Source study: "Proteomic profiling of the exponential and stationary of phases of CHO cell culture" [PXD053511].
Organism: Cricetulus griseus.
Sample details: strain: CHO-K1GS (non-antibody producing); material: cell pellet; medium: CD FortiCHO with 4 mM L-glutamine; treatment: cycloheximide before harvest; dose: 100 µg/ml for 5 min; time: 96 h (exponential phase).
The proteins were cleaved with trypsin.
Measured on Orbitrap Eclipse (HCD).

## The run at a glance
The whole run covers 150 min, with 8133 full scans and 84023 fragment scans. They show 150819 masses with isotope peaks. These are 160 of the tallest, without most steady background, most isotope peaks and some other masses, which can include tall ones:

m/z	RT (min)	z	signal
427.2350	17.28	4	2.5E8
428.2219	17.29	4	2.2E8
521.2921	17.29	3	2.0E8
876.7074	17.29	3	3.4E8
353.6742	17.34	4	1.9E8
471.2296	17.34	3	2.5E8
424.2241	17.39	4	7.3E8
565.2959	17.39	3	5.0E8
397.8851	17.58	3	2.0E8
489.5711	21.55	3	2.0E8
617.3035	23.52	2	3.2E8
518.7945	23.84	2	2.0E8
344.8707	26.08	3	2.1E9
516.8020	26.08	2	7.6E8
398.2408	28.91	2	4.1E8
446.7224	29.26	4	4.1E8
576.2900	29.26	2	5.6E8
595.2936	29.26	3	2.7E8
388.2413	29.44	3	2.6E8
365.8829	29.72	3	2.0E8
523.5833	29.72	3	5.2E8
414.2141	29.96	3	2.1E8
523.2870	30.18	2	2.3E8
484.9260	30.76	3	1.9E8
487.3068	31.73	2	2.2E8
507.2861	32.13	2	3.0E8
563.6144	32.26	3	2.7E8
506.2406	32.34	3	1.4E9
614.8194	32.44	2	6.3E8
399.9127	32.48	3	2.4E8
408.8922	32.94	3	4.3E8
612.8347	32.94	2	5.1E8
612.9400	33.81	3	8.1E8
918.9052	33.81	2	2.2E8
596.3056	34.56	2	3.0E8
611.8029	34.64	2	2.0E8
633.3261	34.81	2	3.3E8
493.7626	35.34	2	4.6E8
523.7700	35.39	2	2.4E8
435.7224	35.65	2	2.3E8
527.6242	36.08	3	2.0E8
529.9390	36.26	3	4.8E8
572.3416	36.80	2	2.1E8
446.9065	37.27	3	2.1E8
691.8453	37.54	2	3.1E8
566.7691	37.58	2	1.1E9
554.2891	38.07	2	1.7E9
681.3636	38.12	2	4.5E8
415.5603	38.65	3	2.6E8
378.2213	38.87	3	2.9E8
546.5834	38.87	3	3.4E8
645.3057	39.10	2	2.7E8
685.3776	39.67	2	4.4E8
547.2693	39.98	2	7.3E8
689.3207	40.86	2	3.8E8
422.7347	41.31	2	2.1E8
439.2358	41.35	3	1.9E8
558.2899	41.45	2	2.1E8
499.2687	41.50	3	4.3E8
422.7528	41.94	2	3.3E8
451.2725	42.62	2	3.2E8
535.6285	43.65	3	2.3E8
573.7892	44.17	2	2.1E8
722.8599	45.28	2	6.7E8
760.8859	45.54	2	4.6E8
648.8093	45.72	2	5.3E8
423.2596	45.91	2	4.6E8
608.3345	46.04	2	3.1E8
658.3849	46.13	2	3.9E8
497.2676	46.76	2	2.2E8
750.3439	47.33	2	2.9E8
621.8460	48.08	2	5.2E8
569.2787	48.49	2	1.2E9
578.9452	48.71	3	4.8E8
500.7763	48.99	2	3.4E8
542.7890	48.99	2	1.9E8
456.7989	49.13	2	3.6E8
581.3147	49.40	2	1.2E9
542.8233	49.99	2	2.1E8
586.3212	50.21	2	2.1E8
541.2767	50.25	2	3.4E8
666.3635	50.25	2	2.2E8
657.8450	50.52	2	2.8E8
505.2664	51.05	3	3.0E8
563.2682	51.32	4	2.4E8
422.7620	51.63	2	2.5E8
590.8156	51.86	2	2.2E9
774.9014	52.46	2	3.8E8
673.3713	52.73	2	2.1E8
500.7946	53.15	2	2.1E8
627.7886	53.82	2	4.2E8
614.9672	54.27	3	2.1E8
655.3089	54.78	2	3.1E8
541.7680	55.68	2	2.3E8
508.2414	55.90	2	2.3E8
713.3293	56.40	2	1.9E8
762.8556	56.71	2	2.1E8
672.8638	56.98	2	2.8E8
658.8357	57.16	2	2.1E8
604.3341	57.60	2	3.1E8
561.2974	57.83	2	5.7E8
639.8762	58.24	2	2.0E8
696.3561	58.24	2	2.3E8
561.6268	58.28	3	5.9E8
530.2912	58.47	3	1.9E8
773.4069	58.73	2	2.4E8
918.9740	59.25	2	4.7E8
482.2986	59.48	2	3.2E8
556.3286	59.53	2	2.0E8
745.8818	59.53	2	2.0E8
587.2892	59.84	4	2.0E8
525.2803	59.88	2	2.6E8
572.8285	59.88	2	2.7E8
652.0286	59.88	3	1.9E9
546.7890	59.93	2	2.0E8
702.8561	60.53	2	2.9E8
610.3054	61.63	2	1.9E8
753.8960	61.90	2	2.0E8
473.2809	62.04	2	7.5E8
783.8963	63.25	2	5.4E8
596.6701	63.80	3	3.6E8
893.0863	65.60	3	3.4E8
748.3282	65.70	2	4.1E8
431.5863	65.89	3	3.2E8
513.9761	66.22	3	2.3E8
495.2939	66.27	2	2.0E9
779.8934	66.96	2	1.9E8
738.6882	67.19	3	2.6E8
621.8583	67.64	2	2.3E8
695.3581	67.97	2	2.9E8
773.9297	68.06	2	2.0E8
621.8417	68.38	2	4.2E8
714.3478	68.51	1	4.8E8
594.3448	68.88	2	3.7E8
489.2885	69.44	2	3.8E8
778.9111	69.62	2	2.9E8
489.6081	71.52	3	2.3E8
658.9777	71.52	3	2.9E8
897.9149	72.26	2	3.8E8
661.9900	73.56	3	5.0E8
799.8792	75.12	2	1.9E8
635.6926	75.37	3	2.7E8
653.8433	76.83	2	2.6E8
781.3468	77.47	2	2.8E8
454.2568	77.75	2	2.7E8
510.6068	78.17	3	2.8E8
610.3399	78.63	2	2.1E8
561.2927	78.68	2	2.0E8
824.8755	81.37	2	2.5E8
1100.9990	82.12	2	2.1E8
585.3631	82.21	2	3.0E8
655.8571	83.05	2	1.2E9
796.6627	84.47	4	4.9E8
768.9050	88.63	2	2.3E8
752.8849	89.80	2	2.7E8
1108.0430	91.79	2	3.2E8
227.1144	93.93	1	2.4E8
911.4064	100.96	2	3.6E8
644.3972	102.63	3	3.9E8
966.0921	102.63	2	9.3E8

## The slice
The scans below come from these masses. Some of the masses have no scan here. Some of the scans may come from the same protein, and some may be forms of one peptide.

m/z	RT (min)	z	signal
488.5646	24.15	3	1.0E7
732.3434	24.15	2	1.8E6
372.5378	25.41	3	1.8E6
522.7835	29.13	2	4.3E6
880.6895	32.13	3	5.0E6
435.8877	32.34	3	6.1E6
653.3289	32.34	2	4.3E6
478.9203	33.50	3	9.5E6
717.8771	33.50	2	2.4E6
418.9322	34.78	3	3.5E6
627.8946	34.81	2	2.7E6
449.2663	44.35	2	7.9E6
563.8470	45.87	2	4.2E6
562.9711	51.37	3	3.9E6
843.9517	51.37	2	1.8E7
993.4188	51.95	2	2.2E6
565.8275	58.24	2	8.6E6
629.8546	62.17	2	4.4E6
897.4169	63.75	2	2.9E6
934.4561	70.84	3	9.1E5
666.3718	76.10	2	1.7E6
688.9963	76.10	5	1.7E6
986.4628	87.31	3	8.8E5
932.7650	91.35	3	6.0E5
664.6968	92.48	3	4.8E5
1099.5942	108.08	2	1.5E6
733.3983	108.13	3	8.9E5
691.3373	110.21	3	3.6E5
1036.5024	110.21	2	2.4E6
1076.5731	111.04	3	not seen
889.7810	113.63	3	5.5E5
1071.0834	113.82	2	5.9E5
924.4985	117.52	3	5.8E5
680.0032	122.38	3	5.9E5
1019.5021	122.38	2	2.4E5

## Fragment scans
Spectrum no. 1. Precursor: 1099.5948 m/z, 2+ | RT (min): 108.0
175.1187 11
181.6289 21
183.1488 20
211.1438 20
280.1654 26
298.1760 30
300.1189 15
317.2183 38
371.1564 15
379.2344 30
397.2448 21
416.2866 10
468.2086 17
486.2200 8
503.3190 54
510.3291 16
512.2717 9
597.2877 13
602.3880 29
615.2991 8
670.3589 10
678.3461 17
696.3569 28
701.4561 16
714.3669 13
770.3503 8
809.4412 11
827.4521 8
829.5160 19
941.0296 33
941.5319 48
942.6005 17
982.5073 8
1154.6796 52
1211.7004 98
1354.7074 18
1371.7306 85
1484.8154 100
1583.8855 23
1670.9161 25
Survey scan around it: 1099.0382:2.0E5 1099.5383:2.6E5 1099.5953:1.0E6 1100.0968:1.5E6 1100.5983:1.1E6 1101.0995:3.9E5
Matched peaks: y3 +GIK = 317.2183, y4 +V = 416.2866, y5 +S = 503.3190, y6 +V = 602.3880, y7 +V = 701.4561, y8 +Q = 829.5160, y9 +I = 942.6005, y11 +PD = 1154.6796, y12 +G = 1211.7004, y13 +C[+57.0215] = 1371.7306, y14 +L = 1484.8154, y15 +V = 1583.8855, y16 +S = 1670.9161, y18²⁺ +PL = 941.0296, b6 = 615.2991, b7 +V = 714.3669, b8 +L = 827.4521, y13-NH3 = 1354.7074, b3-H2O = 300.1189, b6-H2O = 597.2877, b7-H2O = 696.3569, b8-H2O = 809.4412, internal PL-CO = 183.1488, internal PL = 211.1438, internal PLS-H2O = 280.1654, internal PLS = 298.1760, internal PLSV = 397.2448, internal PLSVL = 510.3291, internal PLSVLC[+57.0215] = 670.3589, y18²⁺ isotope = 941.5319
Candidate peptides:
#1 DTTPLSVLC[+57.0215]GPDIQVVSVGIK - near certain, 99%

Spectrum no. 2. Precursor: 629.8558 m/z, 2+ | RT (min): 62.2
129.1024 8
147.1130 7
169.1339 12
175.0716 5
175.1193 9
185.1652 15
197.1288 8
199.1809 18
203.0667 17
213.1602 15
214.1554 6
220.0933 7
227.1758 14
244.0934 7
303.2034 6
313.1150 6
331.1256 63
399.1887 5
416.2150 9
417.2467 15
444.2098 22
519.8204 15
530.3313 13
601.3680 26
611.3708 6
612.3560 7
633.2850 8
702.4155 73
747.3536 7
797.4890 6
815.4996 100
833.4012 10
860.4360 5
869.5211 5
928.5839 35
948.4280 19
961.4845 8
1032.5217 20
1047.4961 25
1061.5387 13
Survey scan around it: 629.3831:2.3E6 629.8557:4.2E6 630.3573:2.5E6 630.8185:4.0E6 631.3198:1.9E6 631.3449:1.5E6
Matched peaks: y1 +K = 147.1130, y3 +GV = 303.2034, y4 +N = 417.2467, y5 +I = 530.3313, y6 +A = 601.3680, y7 +T = 702.4155, y8 +L = 815.4996, y9 +I = 928.5839, b2 +SD = 203.0667, b3 +Q = 331.1256, b4 +I = 444.2098, y1-H2O = 129.1024, y8-H2O = 797.4890, y10-H2O²⁺ = 519.8204, b3-H2O = 313.1150, a2 = 175.0716, a4 = 416.2150, internal IL-CO = 199.1809, internal IL = 227.1758, internal DQ = 244.0934
Candidate peptides:
#1 SDQILTAINGVK - near certain, 99%
Probably co-isolated: VLVDSLVEDDR, charge 2, m/z 630.33; its peaks: y1 = 175.1193, b2 = 213.1602, y5 = 633.2850, y7 = 833.4012, y8 = 948.4280, y9 = 1047.4961

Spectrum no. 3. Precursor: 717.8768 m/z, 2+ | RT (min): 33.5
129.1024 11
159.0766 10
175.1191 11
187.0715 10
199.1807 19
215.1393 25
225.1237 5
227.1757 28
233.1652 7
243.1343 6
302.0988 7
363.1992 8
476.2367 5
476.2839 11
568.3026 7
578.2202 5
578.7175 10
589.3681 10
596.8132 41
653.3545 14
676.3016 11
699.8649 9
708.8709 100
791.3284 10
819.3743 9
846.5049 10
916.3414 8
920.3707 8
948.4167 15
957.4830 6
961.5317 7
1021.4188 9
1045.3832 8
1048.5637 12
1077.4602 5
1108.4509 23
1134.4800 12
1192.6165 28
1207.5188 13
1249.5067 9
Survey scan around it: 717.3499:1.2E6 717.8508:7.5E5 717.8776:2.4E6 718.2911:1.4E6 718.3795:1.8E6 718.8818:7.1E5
Matched peaks: y1 +R = 175.1191, y3 +TS = 363.1992, y4 +L = 476.2839, y5 +I = 589.3681, y7 +KE = 846.5049, y8 +D = 961.5317, y9 +S = 1048.5637, y10²⁺ +S = 568.3026, y11 +G = 1192.6165, y11²⁺ = 596.8132, y12²⁺ +I = 653.3545, b2 +EI = 243.1343, b2-H2O = 225.1237, a2 = 215.1393, prec-H2O²⁺ = 708.8709, internal IL-CO = 199.1807, internal IL = 227.1757
Candidate peptides:
#1 EIGSSDKEILTSR - near certain, 99%
Probably co-isolated: DADGEEDDIEEAK, charge 2, m/z 718.29; its peaks: b2 = 187.0715, b3 = 302.0988, y4 = 476.2367, y7 = 819.3743, y8 = 948.4167, y9 = 1077.4602, y10 = 1134.4800, y11 = 1249.5067

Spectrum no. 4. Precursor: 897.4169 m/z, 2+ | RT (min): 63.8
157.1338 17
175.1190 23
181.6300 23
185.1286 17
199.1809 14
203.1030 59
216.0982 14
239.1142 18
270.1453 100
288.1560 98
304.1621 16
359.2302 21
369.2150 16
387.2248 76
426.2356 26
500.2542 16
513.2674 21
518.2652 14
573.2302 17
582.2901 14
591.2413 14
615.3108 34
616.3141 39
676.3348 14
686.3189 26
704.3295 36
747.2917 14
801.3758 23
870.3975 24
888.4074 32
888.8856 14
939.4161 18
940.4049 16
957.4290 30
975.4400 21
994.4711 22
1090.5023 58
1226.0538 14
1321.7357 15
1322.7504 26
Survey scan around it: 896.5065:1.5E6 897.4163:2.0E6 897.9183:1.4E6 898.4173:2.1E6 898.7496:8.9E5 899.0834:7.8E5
Matched peaks: y2 +SP = 203.1030, y11 = 1090.5023, b3 +SSI = 288.1560, b4 +V = 387.2248, b5 +M = 518.2652, b7 +GE = 704.3295, b8 +P = 801.3758, y10-H2O = 975.4400, b3-H2O = 270.1453, b4-H2O = 369.2150, b5-H2O = 500.2542, b7-H2O = 686.3189, a4 = 359.2302, a7 = 676.3348, prec-H2O²⁺ = 888.4074, internal SQ = 216.0982, internal PISQ = 426.2356, internal PISQS = 513.2674
Candidate peptides:
#1 SSIVMGEPISQSSSNSSP - very likely, 90%

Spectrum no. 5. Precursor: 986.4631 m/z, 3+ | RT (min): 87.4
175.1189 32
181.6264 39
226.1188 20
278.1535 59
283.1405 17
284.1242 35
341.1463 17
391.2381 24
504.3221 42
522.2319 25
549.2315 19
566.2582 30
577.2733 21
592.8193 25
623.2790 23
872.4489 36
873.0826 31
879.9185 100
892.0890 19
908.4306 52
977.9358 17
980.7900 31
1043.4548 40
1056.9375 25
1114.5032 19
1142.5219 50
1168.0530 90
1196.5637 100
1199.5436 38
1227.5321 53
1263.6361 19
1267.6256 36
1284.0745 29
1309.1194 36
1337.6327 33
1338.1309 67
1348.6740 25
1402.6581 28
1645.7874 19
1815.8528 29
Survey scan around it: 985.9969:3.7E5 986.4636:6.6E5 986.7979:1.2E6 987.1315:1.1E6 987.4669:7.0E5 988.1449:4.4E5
Matched peaks: y2 +MK = 278.1535, y3 +I = 391.2381, y4 +I = 504.3221, y10 = 1263.6361, y14 = 1645.7874, y15²⁺ +P[+15.9949] = 879.9185, y16 +G = 1815.8528, y16²⁺ = 908.4306, y21²⁺ = 1168.0530, y22²⁺ +G = 1196.5637, y24²⁺ +PQ = 1309.1194, y25²⁺ +G = 1337.6327, y25³⁺ = 892.0890, b3 +GPE = 284.1242, b4 +G = 341.1463, b6 +PQ = 566.2582, b7 +G = 623.2790, b11 = 1043.4548, b11²⁺ = 522.2319, b12 +V = 1142.5219, b13 +G = 1199.5436, b21²⁺ = 1056.9375, b24²⁺ +ILD = 1227.5321, b25²⁺ +I = 1284.0745, b6-NH3 = 549.2315, prec-NH3³⁺ = 980.7900, internal PQ = 226.1188, internal GPQ = 283.1405, internal P[+15.9949]P[+15.9949]GHVG = 577.2733, y25²⁺ isotope = 1338.1309
Candidate peptides:
#1 GPEGPQGP[+15.9949]P[+15.9949]GHVGP[+15.9949]P[+15.9949]GPDEC[+57.0215]EILDIIMK - long shot, 30%

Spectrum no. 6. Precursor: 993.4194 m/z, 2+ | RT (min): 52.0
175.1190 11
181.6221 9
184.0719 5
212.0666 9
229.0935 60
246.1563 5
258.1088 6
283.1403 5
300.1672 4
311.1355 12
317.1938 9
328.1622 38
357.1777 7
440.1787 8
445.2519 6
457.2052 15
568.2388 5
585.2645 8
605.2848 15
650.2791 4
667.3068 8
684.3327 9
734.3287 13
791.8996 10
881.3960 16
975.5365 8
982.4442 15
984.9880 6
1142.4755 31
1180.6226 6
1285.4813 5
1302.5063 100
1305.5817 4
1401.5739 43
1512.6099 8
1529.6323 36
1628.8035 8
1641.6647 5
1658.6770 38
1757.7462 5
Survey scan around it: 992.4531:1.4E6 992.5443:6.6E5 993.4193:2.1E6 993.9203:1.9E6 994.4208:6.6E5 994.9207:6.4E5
Matched peaks: y1 +R = 175.1190, y2 +A = 246.1563, y3 +A = 317.1938, y4 +Q = 445.2519, y5 +C[+57.0215] = 605.2848, y6 +E = 734.3287, y7 +F = 881.3960, y8 +T = 982.4442, y9 +C[+57.0215] = 1142.4755, y10 +C[+57.0215] = 1302.5063, y11 +V = 1401.5739, y12 +Q = 1529.6323, y13 +E = 1658.6770, y14 +V = 1757.7462, b2 +NN = 229.0935, b3 +V = 328.1622, b4 +E = 457.2052, b5 +Q = 585.2645, b6 +V = 684.3327, y10-NH3 = 1285.4813, y12-NH3 = 1512.6099, b2-NH3 = 212.0666, b3-NH3 = 311.1355, b4-NH3 = 440.1787, b5-NH3 = 568.2388, b6-NH3 = 667.3068, a3 = 300.1672, internal EQ = 258.1088, internal VEQ = 357.1777
Candidate peptides:
#1 NNVEQVC[+57.0215]C[+57.0215]TFEC[+57.0215]QAAR - near certain, 99%

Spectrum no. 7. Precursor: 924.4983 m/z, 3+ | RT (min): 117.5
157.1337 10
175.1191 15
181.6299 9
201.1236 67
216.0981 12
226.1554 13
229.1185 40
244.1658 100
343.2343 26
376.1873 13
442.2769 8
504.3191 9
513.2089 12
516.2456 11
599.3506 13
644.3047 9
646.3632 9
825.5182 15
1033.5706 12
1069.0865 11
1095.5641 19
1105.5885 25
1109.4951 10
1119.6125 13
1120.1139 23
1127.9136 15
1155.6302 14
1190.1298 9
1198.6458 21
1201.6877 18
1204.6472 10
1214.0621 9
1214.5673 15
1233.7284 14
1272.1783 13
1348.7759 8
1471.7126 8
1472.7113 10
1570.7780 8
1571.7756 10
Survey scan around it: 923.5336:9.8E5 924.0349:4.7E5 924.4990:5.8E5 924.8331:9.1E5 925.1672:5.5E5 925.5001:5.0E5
Matched peaks: y2 +PK = 244.1658, y3 +V = 343.2343, y7 = 825.5182, y10 +NYV = 1201.6877, y18²⁺ = 1033.5706, y19²⁺ +A = 1069.0865, y20²⁺ +T = 1119.6125, y22²⁺ +SA = 1198.6458, y23²⁺ +F = 1272.1783, b2 +DI = 229.1185, b3 +F = 376.1873, b14 = 1471.7126, b15 +V = 1570.7780, y2-H2O = 226.1554, y22-NH3²⁺ = 1190.1298, b5-H2O = 516.2456, a2 = 201.1236, internal SQ = 216.0981, y20²⁺ isotope = 1120.1139, b14 isotope = 1472.7113, b15 isotope = 1571.7756
Candidate peptides:
#1 DIFSATASQLHSNVVNYVQQILVPK - very likely, 90%

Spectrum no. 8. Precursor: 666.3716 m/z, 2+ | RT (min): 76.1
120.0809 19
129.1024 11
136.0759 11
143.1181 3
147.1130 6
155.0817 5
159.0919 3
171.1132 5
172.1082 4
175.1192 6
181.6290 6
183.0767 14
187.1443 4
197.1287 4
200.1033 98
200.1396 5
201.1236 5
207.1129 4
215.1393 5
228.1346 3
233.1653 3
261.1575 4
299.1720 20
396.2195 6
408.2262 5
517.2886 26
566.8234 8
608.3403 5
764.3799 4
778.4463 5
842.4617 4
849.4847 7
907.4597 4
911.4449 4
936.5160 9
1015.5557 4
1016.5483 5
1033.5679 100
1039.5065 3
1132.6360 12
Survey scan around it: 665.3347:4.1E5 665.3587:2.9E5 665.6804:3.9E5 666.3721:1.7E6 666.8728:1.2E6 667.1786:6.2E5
Matched peaks: y1 +K = 147.1130, y2 +N = 261.1575, y3 +F = 408.2262, y5 +SL = 608.3403, y7 +LG = 778.4463, y8 +A = 849.4847, y9 +S = 936.5160, y10 +P = 1033.5679, y10²⁺ = 517.2886, y11 +V = 1132.6360, y11²⁺ = 566.8234, b2 +AQ = 200.1033, b3 +V = 299.1720, y1-H2O = 129.1024, y10-H2O = 1015.5557, y10-NH3 = 1016.5483, b2-NH3 = 183.0767, a2 = 172.1082, internal LG-CO = 143.1181, internal LG = 171.1132, internal VP = 197.1287, internal QV-CO = 200.1396, internal SL = 201.1236, internal QV = 228.1346, immonium F = 120.0809
Candidate peptides:
#1 AQVPSALGSLFNK - near certain, 99%

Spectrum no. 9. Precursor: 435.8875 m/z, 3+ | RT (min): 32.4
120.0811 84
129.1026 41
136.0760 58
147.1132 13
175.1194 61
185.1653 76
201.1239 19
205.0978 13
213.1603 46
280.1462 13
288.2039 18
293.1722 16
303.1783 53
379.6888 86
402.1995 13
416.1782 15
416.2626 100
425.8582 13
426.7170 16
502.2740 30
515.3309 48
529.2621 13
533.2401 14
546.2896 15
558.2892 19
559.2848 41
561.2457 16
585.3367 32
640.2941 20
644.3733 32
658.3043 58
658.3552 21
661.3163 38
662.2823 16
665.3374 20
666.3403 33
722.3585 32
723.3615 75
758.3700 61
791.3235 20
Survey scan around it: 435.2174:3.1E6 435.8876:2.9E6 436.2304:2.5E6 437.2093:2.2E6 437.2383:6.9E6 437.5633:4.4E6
Matched peaks: y1 +R = 175.1194, y2 +Q = 303.1783, y3 +I = 416.2626, y4 +V = 515.3309, y5 +E = 644.3733, b4 = 402.1995, b5 +M = 533.2401, b6 +E = 662.2823, b7 +E = 791.3235
Candidate peptides:
#1 GKTDMEEVIQR - near certain, 99%

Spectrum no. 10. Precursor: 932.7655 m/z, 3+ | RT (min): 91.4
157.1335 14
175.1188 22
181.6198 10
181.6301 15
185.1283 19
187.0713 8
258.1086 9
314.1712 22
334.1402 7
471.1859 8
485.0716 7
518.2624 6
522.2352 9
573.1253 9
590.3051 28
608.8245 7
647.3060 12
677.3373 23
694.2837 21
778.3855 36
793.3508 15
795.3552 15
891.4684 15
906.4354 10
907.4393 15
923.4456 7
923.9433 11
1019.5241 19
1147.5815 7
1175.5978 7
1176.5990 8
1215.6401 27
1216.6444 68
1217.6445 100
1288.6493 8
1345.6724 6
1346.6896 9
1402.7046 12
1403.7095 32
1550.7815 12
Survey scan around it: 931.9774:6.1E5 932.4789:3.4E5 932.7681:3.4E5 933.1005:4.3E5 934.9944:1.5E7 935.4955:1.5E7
Matched peaks: y1 +R = 175.1188, y5 = 590.3051, y6 +S = 677.3373, y7 +T = 778.3855, y8 +I = 891.4684, y9 +Q = 1019.5241, y10 +Q = 1147.5815
Candidate peptides:
#1 GSSTADNLYVTDFDYQQITSPGFNR - very likely, 90%
Probably co-isolated: ALEFGEPVLLVGDTGC[+57.0215]GK, charge 2, m/z 931.48; its peaks: b2 = 185.1283, b3 = 314.1712, b5 = 518.2624, y5 = 522.2352, b6 = 647.3060, y7 = 694.2837, y8 = 793.3508, y9 = 906.4354, y12 = 1215.6401

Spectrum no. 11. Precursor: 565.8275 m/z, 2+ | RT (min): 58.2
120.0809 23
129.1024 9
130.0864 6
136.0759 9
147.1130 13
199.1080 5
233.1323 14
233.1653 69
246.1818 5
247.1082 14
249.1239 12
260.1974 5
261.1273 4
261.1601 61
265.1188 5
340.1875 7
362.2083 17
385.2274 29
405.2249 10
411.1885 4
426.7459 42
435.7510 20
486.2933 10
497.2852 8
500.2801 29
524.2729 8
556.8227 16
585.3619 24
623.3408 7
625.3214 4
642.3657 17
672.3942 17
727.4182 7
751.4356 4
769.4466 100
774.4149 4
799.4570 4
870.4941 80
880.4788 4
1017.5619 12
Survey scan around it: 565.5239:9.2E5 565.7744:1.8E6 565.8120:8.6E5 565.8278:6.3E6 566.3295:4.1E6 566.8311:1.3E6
Matched peaks: y1 +K = 147.1130, y2 +V = 246.1818, y5 +PEI = 585.3619, y6 +S = 672.3942, y7 +P = 769.4466, y7²⁺ = 385.2274, y8 +T = 870.4941, y8²⁺ = 435.7510, y9 +F = 1017.5619, b2 +IF = 261.1601, b3 +T = 362.2083, y1-H2O = 129.1024, y1-NH3 = 130.0864, y7-H2O = 751.4356, y8-H2O²⁺ = 426.7459, y9-H2O²⁺ = 500.2801, a2 = 233.1653, prec-H2O²⁺ = 556.8227, internal TP = 199.1080, internal FT = 249.1239, internal PEI = 340.1875, internal PSPE = 411.1885, internal PSPEI = 524.2729, internal PSPEIV = 623.3408, immonium F = 120.0809
Candidate peptides:
#1 IFTPSPEIVK - near certain, 99%

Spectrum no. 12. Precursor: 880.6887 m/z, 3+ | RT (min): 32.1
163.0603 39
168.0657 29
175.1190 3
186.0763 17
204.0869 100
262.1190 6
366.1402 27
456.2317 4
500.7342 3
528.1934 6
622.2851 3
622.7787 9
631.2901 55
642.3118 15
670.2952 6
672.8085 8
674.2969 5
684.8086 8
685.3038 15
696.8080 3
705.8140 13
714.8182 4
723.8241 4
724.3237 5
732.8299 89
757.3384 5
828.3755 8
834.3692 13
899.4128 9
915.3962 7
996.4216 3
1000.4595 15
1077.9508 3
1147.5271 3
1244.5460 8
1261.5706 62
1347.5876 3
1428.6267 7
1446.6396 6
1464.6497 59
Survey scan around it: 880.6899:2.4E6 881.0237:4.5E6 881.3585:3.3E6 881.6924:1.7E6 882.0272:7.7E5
Matched peaks: y1 +R = 175.1190, y4 +GHS = 456.2317, y5 +W = 642.3118, y6 +D = 757.3384, y7 +A = 828.3755, y8 +A = 899.4128, y9 +T = 1000.4595, y9²⁺ = 500.7342, y10 +F = 1147.5271, b2 +NF = 262.1190, HexNAc-2H2O = 168.0657, HexNAc-H2O = 186.0763, HexNAc = 204.0869, HexHexNAc = 366.1402, Hex2HexNAc = 528.1934, Y0²⁺ = 631.2901, Y1²⁺ = 732.8299, Y2²⁺ = 834.3692, Y3²⁺ = 915.3962, Y4²⁺ = 996.4216, Y0 = 1261.5706, Y1 = 1464.6497
Candidate peptides:
#1 N[+1378.4757]FTAADWGHSR - very likely, 90%

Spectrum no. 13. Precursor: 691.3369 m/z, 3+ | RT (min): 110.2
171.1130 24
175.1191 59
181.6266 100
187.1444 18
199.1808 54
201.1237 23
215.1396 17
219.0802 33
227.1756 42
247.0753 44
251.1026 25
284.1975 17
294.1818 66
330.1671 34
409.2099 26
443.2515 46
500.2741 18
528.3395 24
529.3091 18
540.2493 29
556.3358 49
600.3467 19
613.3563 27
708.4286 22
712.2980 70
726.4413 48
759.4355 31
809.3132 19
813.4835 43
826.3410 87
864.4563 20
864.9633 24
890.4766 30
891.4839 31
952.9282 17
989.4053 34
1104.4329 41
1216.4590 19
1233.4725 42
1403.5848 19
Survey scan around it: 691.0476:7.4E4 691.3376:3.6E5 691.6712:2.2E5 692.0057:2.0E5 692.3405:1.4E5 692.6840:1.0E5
Matched peaks: y2 +FK = 294.1818, y3 +D = 409.2099, y4 +M = 540.2493, y6 +GD = 712.2980, y7 +N = 826.3410, y8 +Y = 989.4053, y9 +D = 1104.4329, y10 +E = 1233.4725, y12 +GI = 1403.5848, b2 +LL = 227.1756, b4 +TD = 443.2515, b5 +I = 556.3358, b7 +LG = 726.4413, y7-NH3 = 809.3132, y10-NH3 = 1216.4590, b7-H2O = 708.4286, a2 = 199.1808, a5 = 528.3395, internal LG = 171.1130, internal LT-CO = 187.1444, internal LT = 215.1396, internal DM-CO = 219.0802, internal DM = 247.0753, internal ILG = 284.1975, internal LTD = 330.1671
Candidate peptides:
#1 LLTDILGIEDYNGDMDFK - near certain, 99%

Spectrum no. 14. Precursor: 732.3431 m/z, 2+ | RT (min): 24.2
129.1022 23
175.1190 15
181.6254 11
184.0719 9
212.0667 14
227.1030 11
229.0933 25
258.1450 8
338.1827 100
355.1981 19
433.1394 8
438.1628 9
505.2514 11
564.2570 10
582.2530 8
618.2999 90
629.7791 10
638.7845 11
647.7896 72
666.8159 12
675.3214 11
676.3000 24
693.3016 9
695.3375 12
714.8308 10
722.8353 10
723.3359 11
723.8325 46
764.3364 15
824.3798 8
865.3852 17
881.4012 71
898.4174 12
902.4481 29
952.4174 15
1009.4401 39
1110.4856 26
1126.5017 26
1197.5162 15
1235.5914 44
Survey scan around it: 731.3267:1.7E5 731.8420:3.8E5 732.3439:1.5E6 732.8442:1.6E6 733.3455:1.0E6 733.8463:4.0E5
Matched peaks: y1 +R = 175.1190, y2 +Y = 338.1827, y4 +ED = 582.2530, y5 +I = 695.3375, y6 +E = 824.3798, y7 +G = 881.4012, y8²⁺ +K = 505.2514, y10 +PE = 1235.5914, y10²⁺ = 618.2999, y11²⁺ +N = 675.3214, b2 +NN = 229.0933, b10 = 1126.5017, b2-NH3 = 212.0667, b4-NH3 = 438.1628, prec-H2O²⁺ = 723.3359, prec-NH3²⁺ = 723.8325, internal PE = 227.1030, internal EK = 258.1450
Candidate peptides:
#1 NNPEKGEIEDYR - near certain, 99%
Probably co-isolated: LGPSTGSTAETQC[+57.0215]R, charge 2, m/z 732.84; its peaks: b4 = 355.1981, y4 = 564.2570, y5 = 693.3016, y6 = 764.3364, y7 = 865.3852, y8 = 952.4174, y9 = 1009.4401, y10 = 1110.4856, y11 = 1197.5162

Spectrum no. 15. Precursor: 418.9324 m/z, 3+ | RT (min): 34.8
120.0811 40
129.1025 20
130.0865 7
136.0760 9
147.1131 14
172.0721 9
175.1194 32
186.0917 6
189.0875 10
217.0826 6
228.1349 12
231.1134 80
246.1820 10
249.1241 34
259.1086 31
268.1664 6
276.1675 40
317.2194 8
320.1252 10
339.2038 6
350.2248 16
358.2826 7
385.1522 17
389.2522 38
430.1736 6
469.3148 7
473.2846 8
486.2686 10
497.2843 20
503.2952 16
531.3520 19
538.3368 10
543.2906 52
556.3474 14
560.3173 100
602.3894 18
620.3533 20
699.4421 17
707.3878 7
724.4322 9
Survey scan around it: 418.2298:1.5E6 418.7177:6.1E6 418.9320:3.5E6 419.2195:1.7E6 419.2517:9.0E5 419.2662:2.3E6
Matched peaks: y1 +K = 147.1131, y2 +V = 246.1820, y3 +A = 317.2194, y5 +IT = 531.3520, y6 +A = 602.3894, y7 +P = 699.4421, y7²⁺ = 350.2248, b4 = 469.3148, b5 +S = 556.3474, b7 +PA = 724.4322, y1-H2O = 129.1025, y1-NH3 = 130.0865, b5-H2O = 538.3368
Candidate peptides:
#1 KVLQSPAITAVK - near certain, 99%
Probably co-isolated: EFGNLTR, charge 2, m/z 418.72; its peaks: y1 = 175.1194, y2 = 276.1675, y3 = 389.2522, y4 = 503.2952, y5 = 560.3173, y6 = 707.3878

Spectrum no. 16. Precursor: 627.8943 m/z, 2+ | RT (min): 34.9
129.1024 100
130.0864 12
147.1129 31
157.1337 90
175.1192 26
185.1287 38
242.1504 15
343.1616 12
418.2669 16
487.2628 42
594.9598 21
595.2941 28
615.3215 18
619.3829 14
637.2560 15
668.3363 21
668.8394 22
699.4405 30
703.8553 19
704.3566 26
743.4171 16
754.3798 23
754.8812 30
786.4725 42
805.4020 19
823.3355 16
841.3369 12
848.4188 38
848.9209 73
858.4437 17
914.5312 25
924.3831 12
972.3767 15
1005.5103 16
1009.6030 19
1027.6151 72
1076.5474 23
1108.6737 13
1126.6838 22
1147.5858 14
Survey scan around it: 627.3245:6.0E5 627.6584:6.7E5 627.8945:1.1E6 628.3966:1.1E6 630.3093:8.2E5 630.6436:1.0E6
Matched peaks: y1 +K = 147.1129, y4 +TAV = 418.2669, y7 +PAI = 699.4405, y8 +S = 786.4725, y9 +Q = 914.5312, y10 +L = 1027.6151, y11 +V = 1126.6838, b10 = 1009.6030, b11 +V = 1108.6737, y1-H2O = 129.1024, y1-NH3 = 130.0864, prec-NH3²⁺ = 619.3829
Candidate peptides:
#1 KVLQSPAITAVK - near certain, 99%

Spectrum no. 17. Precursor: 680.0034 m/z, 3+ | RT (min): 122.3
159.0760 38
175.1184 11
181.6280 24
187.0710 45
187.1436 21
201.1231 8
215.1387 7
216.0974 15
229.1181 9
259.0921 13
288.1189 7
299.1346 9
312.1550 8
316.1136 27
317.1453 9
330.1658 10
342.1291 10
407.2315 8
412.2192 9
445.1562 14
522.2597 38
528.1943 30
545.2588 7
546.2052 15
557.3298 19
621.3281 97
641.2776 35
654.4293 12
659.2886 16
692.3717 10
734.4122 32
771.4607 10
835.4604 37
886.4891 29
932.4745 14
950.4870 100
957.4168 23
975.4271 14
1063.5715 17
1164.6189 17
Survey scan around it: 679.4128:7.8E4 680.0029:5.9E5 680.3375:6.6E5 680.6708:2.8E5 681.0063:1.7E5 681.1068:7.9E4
Matched peaks: y3 +M[+15.9949]IK = 407.2315, y4 +D = 522.2597, y5 +V = 621.3281, y6 +I = 734.4122, y7 +T = 835.4604, y8 +D = 950.4870, y9 +I = 1063.5715, y10 +T = 1164.6189, b2 +DA = 187.0710, b3 +E = 316.1136, b4 +E = 445.1562, b5 +T = 546.2052, b6 +I = 659.2886, b9 +SQT = 975.4271, y5-CH4SO = 557.3298, y7-CH4SO = 771.4607, y8-CH4SO = 886.4891, y8-H2O = 932.4745, b5-H2O = 528.1943, b6-H2O = 641.2776, b9-H2O = 957.4168, a2 = 159.0760, a3 = 288.1189, internal TI-CO = 187.1436, internal IS = 201.1231, internal TI = 215.1387, internal SQ = 216.0974, internal ID = 229.1181, internal EE = 259.0921, internal SQT-H2O = 299.1346, internal TID-H2O = 312.1550, internal SQT = 317.1453, internal TID = 330.1658
Candidate peptides:
#1 DAEETISQTIDTIVDM[+15.9949]IK - near certain, 99%

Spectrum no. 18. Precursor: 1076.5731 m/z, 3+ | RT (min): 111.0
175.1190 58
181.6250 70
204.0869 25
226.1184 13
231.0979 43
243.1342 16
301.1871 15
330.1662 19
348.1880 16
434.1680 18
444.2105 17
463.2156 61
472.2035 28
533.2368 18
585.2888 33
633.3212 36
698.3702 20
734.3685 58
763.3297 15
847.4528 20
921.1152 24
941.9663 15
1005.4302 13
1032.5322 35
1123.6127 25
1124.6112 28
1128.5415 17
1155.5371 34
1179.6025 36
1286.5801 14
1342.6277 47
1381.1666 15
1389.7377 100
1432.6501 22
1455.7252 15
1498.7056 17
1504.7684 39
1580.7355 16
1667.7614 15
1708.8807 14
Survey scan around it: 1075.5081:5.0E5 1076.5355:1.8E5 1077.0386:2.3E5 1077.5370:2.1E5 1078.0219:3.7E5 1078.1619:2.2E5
Matched peaks: no ion series assigned
Candidate peptides: no confident match

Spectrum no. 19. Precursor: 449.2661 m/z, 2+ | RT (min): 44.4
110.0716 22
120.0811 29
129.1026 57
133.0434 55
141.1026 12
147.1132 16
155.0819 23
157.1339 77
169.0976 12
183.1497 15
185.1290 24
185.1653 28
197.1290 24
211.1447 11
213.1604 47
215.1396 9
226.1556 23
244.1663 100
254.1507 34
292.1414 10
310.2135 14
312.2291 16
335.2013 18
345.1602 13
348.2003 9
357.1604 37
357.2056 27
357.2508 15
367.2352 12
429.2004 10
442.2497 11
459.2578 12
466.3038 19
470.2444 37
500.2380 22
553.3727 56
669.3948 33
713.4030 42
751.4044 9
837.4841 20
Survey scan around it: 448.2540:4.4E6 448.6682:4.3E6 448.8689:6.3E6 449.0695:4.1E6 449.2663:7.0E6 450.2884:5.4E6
Matched peaks: y1 +K = 147.1132, y2 +P = 244.1663, y3 +I = 357.2508, y5 +PV = 553.3727, y6 +C[+57.0215] = 713.4030, y6²⁺ = 357.2056, b2 +AL = 185.1290, b3 +C[+57.0215] = 345.1602, y1-H2O = 129.1026, y2-H2O = 226.1556, a2 = 157.1339, internal PVI = 310.2135, internal C[+57.0215]PV = 357.1604, internal LC[+57.0215]PV = 470.2444, immonium C(cam) = 133.0434
Candidate peptides:
#1 ALC[+57.0215]PVIPK - near certain, 99%
Probably co-isolated: VLVPGVPGHHAPIKPAPLSQPK, charge 5, m/z 448.67; its peaks: b2 = 213.1604, b3 = 312.2291, y4 = 459.2578, b5 = 466.3038, y6 = 669.3948, y8 = 837.4841

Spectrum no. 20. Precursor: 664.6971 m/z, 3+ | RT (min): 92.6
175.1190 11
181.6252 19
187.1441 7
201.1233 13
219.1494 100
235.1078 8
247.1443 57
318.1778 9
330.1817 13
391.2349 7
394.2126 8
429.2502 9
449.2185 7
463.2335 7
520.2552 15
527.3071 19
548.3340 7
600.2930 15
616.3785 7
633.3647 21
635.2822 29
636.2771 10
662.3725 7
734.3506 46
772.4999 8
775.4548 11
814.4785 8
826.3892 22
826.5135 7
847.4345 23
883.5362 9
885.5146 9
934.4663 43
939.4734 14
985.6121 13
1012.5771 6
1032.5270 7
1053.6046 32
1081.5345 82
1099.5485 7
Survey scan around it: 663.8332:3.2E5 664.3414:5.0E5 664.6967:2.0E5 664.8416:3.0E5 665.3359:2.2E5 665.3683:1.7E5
Matched peaks: y1 +R = 175.1190, y7 = 814.4785, y8 +A = 885.5146, y10 +PA = 1053.6046, y10²⁺ = 527.3071, b5 = 600.2930, b7 +PE = 826.3892, b8 +L = 939.4734
Candidate peptides:
#1 HAPFFPELPAADQVALLR - very likely, 90%

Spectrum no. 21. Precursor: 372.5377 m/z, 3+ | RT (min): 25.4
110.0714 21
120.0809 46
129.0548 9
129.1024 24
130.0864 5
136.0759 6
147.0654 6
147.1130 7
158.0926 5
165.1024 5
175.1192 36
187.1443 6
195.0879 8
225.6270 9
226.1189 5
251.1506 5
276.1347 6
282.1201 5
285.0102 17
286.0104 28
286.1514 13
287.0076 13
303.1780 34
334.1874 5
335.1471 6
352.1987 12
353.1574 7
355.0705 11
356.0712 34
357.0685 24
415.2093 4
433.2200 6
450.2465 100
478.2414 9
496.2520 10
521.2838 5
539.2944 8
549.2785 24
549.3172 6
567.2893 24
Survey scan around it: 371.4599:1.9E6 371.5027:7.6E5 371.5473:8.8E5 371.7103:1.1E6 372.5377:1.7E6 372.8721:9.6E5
Matched peaks: y1 +R = 175.1192, y2 +Q = 303.1780, y3 +F = 450.2465, y3²⁺ = 225.6270, y4 +V = 549.3172, b3 +TLH = 352.1987, b5 +GS = 496.2520, b6 +A = 567.2893, y1-NH3 = 158.0926, y2-NH3 = 286.1514, y3-NH3 = 433.2200, b3-H2O = 334.1874, b5-H2O = 478.2414, b6-H2O = 549.2785, a2 = 187.1443, a6 = 539.2944, internal HG = 195.0879, internal LH = 251.1506, internal FQ = 276.1347, internal HGS = 282.1201, internal HGSA = 353.1574, immonium H = 110.0714, immonium F = 120.0809
Candidate peptides:
#1 TLHGSAVFQR - near certain, 99%

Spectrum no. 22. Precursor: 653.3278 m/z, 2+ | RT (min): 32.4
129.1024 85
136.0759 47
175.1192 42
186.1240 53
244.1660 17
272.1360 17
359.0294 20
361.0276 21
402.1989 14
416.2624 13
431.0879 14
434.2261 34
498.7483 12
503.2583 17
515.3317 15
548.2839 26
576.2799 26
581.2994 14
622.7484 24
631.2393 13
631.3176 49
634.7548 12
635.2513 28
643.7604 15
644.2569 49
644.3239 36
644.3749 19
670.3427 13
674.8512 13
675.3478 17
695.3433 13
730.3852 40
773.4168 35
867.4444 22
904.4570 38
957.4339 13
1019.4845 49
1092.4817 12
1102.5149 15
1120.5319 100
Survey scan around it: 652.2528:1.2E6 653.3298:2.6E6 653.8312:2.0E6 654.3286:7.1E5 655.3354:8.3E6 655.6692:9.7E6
The same neutral mass as scan 9, in a different charge state and at about the same time. The peaks in common include scan 9's b4, y1, y3, y4 and y5.
Matched peaks: y1 +R = 175.1192, y3 +IQ = 416.2624, y4 +V = 515.3317, y5 +E = 644.3749, y6 +E = 773.4168, y7 +M = 904.4570, y8 +D = 1019.4845, y9 +T = 1120.5319, b2 +GK = 186.1240, b4 +TD = 402.1989, y9-H2O = 1102.5149, prec-H2O²⁺ = 644.3239
Candidate peptides:
#1 GKTDMEEVIQR - near certain, 99%

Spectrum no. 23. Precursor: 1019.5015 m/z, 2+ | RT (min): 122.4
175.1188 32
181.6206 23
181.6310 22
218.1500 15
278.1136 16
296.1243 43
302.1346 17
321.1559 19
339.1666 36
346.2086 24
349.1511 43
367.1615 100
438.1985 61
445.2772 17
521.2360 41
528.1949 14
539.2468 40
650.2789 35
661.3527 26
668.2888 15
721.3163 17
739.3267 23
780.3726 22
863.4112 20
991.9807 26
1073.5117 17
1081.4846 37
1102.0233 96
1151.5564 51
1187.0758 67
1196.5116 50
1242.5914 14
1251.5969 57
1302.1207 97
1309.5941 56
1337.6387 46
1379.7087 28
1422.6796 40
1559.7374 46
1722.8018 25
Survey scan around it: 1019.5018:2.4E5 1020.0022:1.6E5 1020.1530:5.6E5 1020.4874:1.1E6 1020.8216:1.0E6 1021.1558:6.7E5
Matched peaks: y12 = 1379.7087, b5-H2O = 528.1949
Candidate peptides:
#1 DAEETISQTIDTIVDM[+15.9949]IK - toss-up, 60%

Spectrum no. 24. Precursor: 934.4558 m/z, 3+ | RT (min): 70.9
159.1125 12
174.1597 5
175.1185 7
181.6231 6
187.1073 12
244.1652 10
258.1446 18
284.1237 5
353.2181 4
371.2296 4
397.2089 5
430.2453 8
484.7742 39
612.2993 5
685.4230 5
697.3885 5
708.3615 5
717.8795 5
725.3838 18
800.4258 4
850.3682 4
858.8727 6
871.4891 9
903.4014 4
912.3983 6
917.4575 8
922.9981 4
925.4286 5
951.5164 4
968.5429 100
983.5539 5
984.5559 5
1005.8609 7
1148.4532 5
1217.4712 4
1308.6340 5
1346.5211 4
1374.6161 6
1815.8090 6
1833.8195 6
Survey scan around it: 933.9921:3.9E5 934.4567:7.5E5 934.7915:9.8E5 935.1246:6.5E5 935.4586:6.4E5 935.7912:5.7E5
Matched peaks: y2 +PK = 244.1652, y6 = 685.4230, y8 +GE = 871.4891, y9 +P = 968.5429, y9²⁺ = 484.7742, b2 +SV = 187.1073, b3 +A = 258.1446, b4 +L = 371.2296, b13 = 1374.6161, b18 = 1833.8195, y9-NH3 = 951.5164, b4-H2O = 353.2181, b8-H2O = 725.3838, b17-H2O²⁺ = 858.8727, b18-H2O = 1815.8090, a2 = 159.1125, internal PGE = 284.1237, internal PGEL = 397.2089, internal PGELTN = 612.2993
Candidate peptides:
#1 SVALESGVYHDSEGTDSVPGELTNLPK - very likely, 90%

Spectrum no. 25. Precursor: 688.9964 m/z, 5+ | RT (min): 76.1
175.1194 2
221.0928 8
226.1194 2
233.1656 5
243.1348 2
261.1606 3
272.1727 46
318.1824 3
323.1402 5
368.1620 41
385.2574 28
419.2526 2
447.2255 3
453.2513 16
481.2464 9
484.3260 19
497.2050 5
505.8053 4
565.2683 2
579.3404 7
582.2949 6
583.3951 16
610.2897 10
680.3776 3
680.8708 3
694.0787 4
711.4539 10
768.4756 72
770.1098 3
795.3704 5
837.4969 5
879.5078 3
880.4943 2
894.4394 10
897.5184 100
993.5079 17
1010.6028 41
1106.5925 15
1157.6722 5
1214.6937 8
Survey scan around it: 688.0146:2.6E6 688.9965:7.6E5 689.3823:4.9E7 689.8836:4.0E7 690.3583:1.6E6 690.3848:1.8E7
Matched peaks: no ion series assigned
Candidate peptides: none found
Some peaks fit a peptide that may have been co-isolated: YGFIEGQVVIPR, charge 2, m/z 689.38; its peaks: y1 = 175.1194, b2 = 221.0928, y2 = 272.1727, b3 = 368.1620, y3 = 385.2574, b4 = 481.2464, y4 = 484.3260, y5 = 583.3951, b5 = 610.2897, y6 = 711.4539, y7 = 768.4756, b7 = 795.3704, b8 = 894.4394, y8 = 897.5184, b9 = 993.5079, y9 = 1010.6028, b10 = 1106.5925, y10 = 1157.6722, y11 = 1214.6937

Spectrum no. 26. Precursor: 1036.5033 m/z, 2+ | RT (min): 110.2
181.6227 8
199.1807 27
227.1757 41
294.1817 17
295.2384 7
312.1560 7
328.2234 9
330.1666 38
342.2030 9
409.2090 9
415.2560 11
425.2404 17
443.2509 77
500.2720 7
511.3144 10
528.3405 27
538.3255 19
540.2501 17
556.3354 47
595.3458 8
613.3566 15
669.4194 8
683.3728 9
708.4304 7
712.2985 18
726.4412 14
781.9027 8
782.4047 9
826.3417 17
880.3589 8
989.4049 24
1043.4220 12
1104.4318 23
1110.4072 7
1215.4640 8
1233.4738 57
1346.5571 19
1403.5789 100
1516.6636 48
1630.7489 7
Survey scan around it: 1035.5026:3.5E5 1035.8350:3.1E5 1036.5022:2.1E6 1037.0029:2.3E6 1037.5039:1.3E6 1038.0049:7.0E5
Same neutral mass as scan 13, at another charge and at about the same time. The peaks in common include that scan's y3, y4, y6, y7, y8, y9, y10 and y12.
Matched peaks: y2 +FK = 294.1817, y3 +D = 409.2090, y4 +M = 540.2501, y6 +GD = 712.2985, y7 +N = 826.3417, y8 +Y = 989.4049, y9 +D = 1104.4318, y10 +E = 1233.4738, y11 +I = 1346.5571, y12 +G = 1403.5789, y13 +L = 1516.6636, b2 +LL = 227.1757, b3 +T = 328.2234, b4 +D = 443.2509, b5 +I = 556.3354, b6 +L = 669.4194, b7 +G = 726.4412, y10-H2O = 1215.4640, b4-H2O = 425.2404, b5-H2O = 538.3255, b7-H2O = 708.4304, a2 = 199.1807, a4 = 415.2560, a5 = 528.3405, internal LTD-H2O = 312.1560, internal LTD = 330.1666, internal DIL = 342.2030
Candidate peptides:
#1 LLTDILGIEDYNGDMDFK - near certain, 99%

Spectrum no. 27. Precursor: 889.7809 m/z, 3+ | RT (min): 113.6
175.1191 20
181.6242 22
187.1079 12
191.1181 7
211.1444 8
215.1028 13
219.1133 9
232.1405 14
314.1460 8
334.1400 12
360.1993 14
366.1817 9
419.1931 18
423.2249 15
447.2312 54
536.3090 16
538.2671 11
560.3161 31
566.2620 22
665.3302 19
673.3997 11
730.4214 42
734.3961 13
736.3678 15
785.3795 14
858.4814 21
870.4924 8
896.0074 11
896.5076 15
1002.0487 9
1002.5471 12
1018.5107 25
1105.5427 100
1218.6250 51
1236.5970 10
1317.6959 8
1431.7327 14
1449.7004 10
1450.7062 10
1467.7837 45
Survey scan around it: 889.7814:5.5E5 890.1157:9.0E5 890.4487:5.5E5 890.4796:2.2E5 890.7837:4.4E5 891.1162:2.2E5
Matched peaks: y1 +R = 175.1191, y2 +G = 232.1405, y3 +Q = 360.1993, y4 +S = 447.2312, y5 +L = 560.3161, y6 +L = 673.3997, y7 +G = 730.4214, y8 +Q = 858.4814, y9 +C[+57.0215] = 1018.5107, y10 +S = 1105.5427, y11 +I = 1218.6250, y12 +V = 1317.6959, y13 +N = 1431.7327, b2 +DV = 215.1028, b4 +FG = 419.1931, b5 +F = 566.2620, b6 +V = 665.3302, b7 +A = 736.3678, b12 = 1236.5970, b14 +NV = 1449.7004, a2 = 187.1079, a5 = 538.2671, b14 isotope = 1450.7062
Candidate peptides:
#1 DVFGFVAGSDQLNVISC[+57.0215]QGLLSQGR - near certain, 99%

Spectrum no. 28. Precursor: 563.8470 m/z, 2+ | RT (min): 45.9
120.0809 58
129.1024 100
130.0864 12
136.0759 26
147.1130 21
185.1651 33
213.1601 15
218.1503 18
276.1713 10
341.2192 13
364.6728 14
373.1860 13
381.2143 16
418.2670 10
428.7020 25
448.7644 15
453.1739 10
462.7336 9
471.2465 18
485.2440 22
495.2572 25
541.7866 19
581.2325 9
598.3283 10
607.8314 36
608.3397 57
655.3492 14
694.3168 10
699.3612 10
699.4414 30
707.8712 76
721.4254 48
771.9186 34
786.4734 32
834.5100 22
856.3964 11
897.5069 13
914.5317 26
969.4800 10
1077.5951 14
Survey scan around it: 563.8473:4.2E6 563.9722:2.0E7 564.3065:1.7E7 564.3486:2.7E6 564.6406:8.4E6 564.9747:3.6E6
Against scan 16, the neutral mass is about 128.09 Da lighter. The peaks in common include that scan's y1, y4, y7, y8 and y9.
Matched peaks: y1 +K = 147.1130, y4 +TAV = 418.2670, y7 +PAI = 699.4414, y8 +S = 786.4734, y9 +Q = 914.5317, b2 +VL = 213.1601, b3 +Q = 341.2192, y1-H2O = 129.1024, y1-NH3 = 130.0864, y9-NH3 = 897.5069, y9-H2O²⁺ = 448.7644, a2 = 185.1651
Candidate peptides:
#1 VLQSPAITAVK - near certain, 99%
Probably co-isolated: FKAEHDQLLLNYAK, charge 3, m/z 563.97; its peaks: y2 = 218.1503, b2 = 276.1713, y3 = 381.2143, y4 = 495.2572, y5 = 608.3397, y6 = 721.4254, y7 = 834.5100, b7 = 856.3964, b8 = 969.4800, y9 = 1077.5951

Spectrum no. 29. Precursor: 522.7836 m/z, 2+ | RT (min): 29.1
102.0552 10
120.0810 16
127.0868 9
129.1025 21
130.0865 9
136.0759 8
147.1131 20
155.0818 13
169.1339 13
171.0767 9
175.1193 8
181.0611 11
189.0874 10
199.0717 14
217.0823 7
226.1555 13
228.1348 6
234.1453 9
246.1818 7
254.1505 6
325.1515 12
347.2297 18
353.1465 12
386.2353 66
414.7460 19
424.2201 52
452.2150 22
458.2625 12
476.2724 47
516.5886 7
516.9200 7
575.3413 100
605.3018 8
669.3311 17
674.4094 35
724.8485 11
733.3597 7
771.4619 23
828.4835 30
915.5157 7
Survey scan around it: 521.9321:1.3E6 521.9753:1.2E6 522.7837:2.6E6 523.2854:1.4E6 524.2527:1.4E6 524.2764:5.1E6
Matched peaks: y1 +K = 147.1131, y2 +V = 246.1818, y3 +T = 347.2297, y4 +E = 476.2724, y5 +V = 575.3413, y6 +V = 674.4094, y7 +P = 771.4619, y7²⁺ = 386.2353, y8 +G = 828.4835, y8²⁺ = 414.7460, y9 +S = 915.5157, y9²⁺ = 458.2625, b2 +ES = 217.0823, y1-H2O = 129.1025, y1-NH3 = 130.0865, b2-H2O = 199.0717, b4-H2O = 353.1465, b5-H2O = 452.2150, a1 = 102.0552, a2 = 189.0874, internal GP-CO = 127.0868, internal GP = 155.0818, internal GPV = 254.1505
Candidate peptides:
#1 ESGPVVETVK - near certain, 99%

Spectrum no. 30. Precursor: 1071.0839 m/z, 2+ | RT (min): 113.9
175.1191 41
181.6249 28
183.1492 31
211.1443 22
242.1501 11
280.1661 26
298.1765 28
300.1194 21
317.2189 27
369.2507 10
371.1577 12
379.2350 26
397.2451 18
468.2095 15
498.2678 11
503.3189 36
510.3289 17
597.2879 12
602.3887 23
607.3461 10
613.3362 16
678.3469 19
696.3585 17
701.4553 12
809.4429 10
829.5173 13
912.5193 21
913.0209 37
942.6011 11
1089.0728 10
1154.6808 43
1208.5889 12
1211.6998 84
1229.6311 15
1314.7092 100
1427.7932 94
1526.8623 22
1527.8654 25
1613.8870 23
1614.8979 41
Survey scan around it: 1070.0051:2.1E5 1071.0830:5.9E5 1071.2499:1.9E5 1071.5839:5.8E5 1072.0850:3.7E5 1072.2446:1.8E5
Compared with scan 1, the neutral mass is about 57.02 Da lighter. Shared peaks include scan 1's y3, y5, y6, y7, y8, y9, y11 and y12. Shifted by that mass, divided by the ion's charge: that scan's y13 to 1314.7092, y14 to 1427.7932, y15 to 1526.8623, y16 to 1613.8870, y18²⁺ to 912.5193.
Matched peaks: y3 +GIK = 317.2189, y5 +SV = 503.3189, y6 +V = 602.3887, y7 +V = 701.4553, y8 +Q = 829.5173, y9 +I = 942.6011, y11 +PD = 1154.6808, y12 +G = 1211.6998, y13 +C = 1314.7092, y14 +L = 1427.7932, y15 +V = 1526.8623, y16 +S = 1613.8870, y18²⁺ +PL = 912.5193, b3-H2O = 300.1194, b6-H2O = 597.2879, b7-H2O = 696.3585, b8-H2O = 809.4429, internal PL-CO = 183.1492, internal PL = 211.1443, internal IQ = 242.1501, internal PLS-H2O = 280.1661, internal PLS = 298.1765, internal PLSV = 397.2451, internal PLSVL = 510.3289, internal PLSVLC = 613.3362, y18²⁺ isotope = 913.0209, y15 isotope = 1527.8654, y16 isotope = 1614.8979
Candidate peptides:
#1 DTTPLSVLCGPDIQVVSVGIK - near certain, 99%

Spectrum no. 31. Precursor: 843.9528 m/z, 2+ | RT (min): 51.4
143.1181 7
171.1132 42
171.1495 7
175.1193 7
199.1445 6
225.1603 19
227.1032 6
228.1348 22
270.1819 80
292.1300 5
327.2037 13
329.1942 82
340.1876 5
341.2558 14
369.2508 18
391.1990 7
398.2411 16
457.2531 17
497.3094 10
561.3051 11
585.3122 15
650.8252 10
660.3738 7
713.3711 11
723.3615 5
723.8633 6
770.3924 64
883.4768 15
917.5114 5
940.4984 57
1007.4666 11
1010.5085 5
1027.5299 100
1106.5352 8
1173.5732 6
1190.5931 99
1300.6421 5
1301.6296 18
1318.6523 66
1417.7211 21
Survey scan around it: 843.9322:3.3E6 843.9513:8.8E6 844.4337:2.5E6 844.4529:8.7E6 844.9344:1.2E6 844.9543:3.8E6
Matched peaks: y1 +R = 175.1193, y3 +PG = 329.1942, y4 +Q = 457.2531, y5 +Q = 585.3122, y6 +Q = 713.3711, y7 +G = 770.3924, y8 +L = 883.4768, y9 +G = 940.4984, y10 +S = 1027.5299, y11 +Y = 1190.5931, y12 +Q = 1318.6523, y13 +V = 1417.7211, b2 +VA = 171.1132, b3 +V = 270.1819, b4 +V = 369.2508, b5 +Q = 497.3094, b6 +Y = 660.3738, b9 +SGL = 917.5114, y10-NH3 = 1010.5085, y11-NH3 = 1173.5732, y12-H2O = 1300.6421, y12-NH3 = 1301.6296, y12-H2O²⁺ = 650.8252, a2 = 143.1181, a4 = 341.2558, internal VV-CO = 171.1495, internal VV = 199.1445, internal VQ = 228.1348, internal QY = 292.1300, internal VVQ = 327.2037, internal VQY = 391.1990, internal AVVQ = 398.2411
Candidate peptides:
#1 VAVVQYSGLGQQQPGR - near certain, 99%

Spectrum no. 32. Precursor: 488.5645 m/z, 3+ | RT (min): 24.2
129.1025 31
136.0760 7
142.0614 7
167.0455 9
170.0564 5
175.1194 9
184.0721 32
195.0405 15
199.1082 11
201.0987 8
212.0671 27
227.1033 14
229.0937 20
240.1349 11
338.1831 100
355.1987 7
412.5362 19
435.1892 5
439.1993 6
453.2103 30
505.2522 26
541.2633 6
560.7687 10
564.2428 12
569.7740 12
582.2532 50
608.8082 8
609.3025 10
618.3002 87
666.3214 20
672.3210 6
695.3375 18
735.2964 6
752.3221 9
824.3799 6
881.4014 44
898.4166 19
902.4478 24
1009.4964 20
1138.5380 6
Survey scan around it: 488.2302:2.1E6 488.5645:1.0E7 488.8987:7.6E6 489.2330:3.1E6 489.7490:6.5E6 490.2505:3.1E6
Same neutral mass as scan 14, at another charge and at about the same time. Shared peaks include that scan's y1, y2, y4, y5, y6, y7, y8²⁺ and y10²⁺.
Matched peaks: y1 +R = 175.1194, y2 +Y = 338.1831, y3 +D = 453.2103, y4 +E = 582.2532, y5 +I = 695.3375, y6 +E = 824.3799, y7 +G = 881.4014, y8 +K = 1009.4964, y8²⁺ = 505.2522, y9 +E = 1138.5380, y9²⁺ = 569.7740, y10²⁺ +P = 618.3002, y10³⁺ = 412.5362, b2 +NN = 229.0937, y4-H2O = 564.2428, y9-H2O²⁺ = 560.7687, y11-H2O²⁺ = 666.3214, b2-NH3 = 212.0671, b7-NH3 = 752.3221, a2 = 201.0987, internal PE-CO = 199.1082, internal PE = 227.1033, internal PEK = 355.1987, internal PEKGE = 541.2633, immonium Y = 136.0760
Candidate peptides:
#1 NNPEKGEIEDYR - near certain, 99%

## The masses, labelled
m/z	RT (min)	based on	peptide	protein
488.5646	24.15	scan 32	NNPEKGEIEDYR	Pnpt1
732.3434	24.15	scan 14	NNPEKGEIEDYR	Pnpt1
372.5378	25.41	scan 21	TLHGSAVFQR	a variant or close relative of Pnpt1
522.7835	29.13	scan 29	ESGPVVETVK	Pnpt1
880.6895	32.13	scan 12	N[+1378.4757]FTAADWGHSR	Col6a1
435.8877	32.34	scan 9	GKTDMEEVIQR	Paip1
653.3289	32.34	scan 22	GKTDMEEVIQR	Paip1
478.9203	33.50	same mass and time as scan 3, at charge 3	EIGSSDKEILTSR	Pnpt1
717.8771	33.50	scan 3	EIGSSDKEILTSR	Pnpt1
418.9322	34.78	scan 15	KVLQSPAITAVK	Pnpt1
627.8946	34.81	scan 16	KVLQSPAITAVK	Pnpt1
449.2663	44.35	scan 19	ALC[+57.0215]PVIPK	Pnpt1
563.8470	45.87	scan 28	VLQSPAITAVK	Pnpt1
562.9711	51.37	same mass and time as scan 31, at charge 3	VAVVQYSGLGQQQPGR	Col6a1
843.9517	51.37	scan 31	VAVVQYSGLGQQQPGR	Col6a1
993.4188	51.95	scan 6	NNVEQVC[+57.0215]C[+57.0215]TFEC[+57.0215]QAAR	Col6a1
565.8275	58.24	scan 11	IFTPSPEIVK	Pnpt1
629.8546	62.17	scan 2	SDQILTAINGVK	Pnpt1
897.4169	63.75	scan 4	SSIVMGEPISQSSSNSSP	Pnpt1
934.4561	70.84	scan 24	SVALESGVYHDSEGTDSVPGELTNLPK	Sgo2
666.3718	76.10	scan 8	AQVPSALGSLFNK	Armcx3
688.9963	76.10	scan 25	unassigned	-
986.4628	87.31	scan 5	GPEGPQGP[+15.9949]P[+15.9949]GHVGP[+15.9949]P[+15.9949]GPDEC[+57.0215]EILDIIMK (only a guess)	Col6a1, if the peptide is right
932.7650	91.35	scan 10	GSSTADNLYVTDFDYQQITSPGFNR	Sgo2
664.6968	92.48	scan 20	HAPFFPELPAADQVALLR	Nr2f6
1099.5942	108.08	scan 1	DTTPLSVLC[+57.0215]GPDIQVVSVGIK	Col6a1
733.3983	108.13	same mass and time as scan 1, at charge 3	DTTPLSVLC[+57.0215]GPDIQVVSVGIK	Col6a1
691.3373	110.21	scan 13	LLTDILGIEDYNGDMDFK	Pnpt1
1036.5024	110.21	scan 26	LLTDILGIEDYNGDMDFK	Pnpt1
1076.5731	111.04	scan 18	unassigned	-
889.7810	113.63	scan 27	DVFGFVAGSDQLNVISC[+57.0215]QGLLSQGR	Col6a1
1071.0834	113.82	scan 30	DTTPLSVLCGPDIQVVSVGIK	Col6a1
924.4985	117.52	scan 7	DIFSATASQLHSNVVNYVQQILVPK	Rnpep
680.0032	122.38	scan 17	DAEETISQTIDTIVDM[+15.9949]IK	Col6a1
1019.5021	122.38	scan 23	DAEETISQTIDTIVDM[+15.9949]IK (uncertain)	Col6a1, if the peptide is right

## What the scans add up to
- Scans 1, 6, 12, 17, 27, 30 and 31: 6 peptides of Collagen alpha-1(VI) chain (Col6a1, A0A9J7F868). These scans cover residues 220-264, 745-790 and 880-895 of its 1035 residues. Scans 5 and 23 may belong here too.
- Scans 2, 3, 4, 11, 13, 14, 15, 16, 19, 21, 26, 28, 29 and 32: 11 peptides of Polyribonucleotide nucleotidyltransferase 1, mitochondrial (Pnpt1, A0A8C2LVM9) or of its close relatives.
- Scans 10 and 24: 2 peptides of Shugoshin 2 isoform X2 (Sgo2, A0A9J7FB32). These scans cover residues 321-345 and 961-987 of its 1201 residues.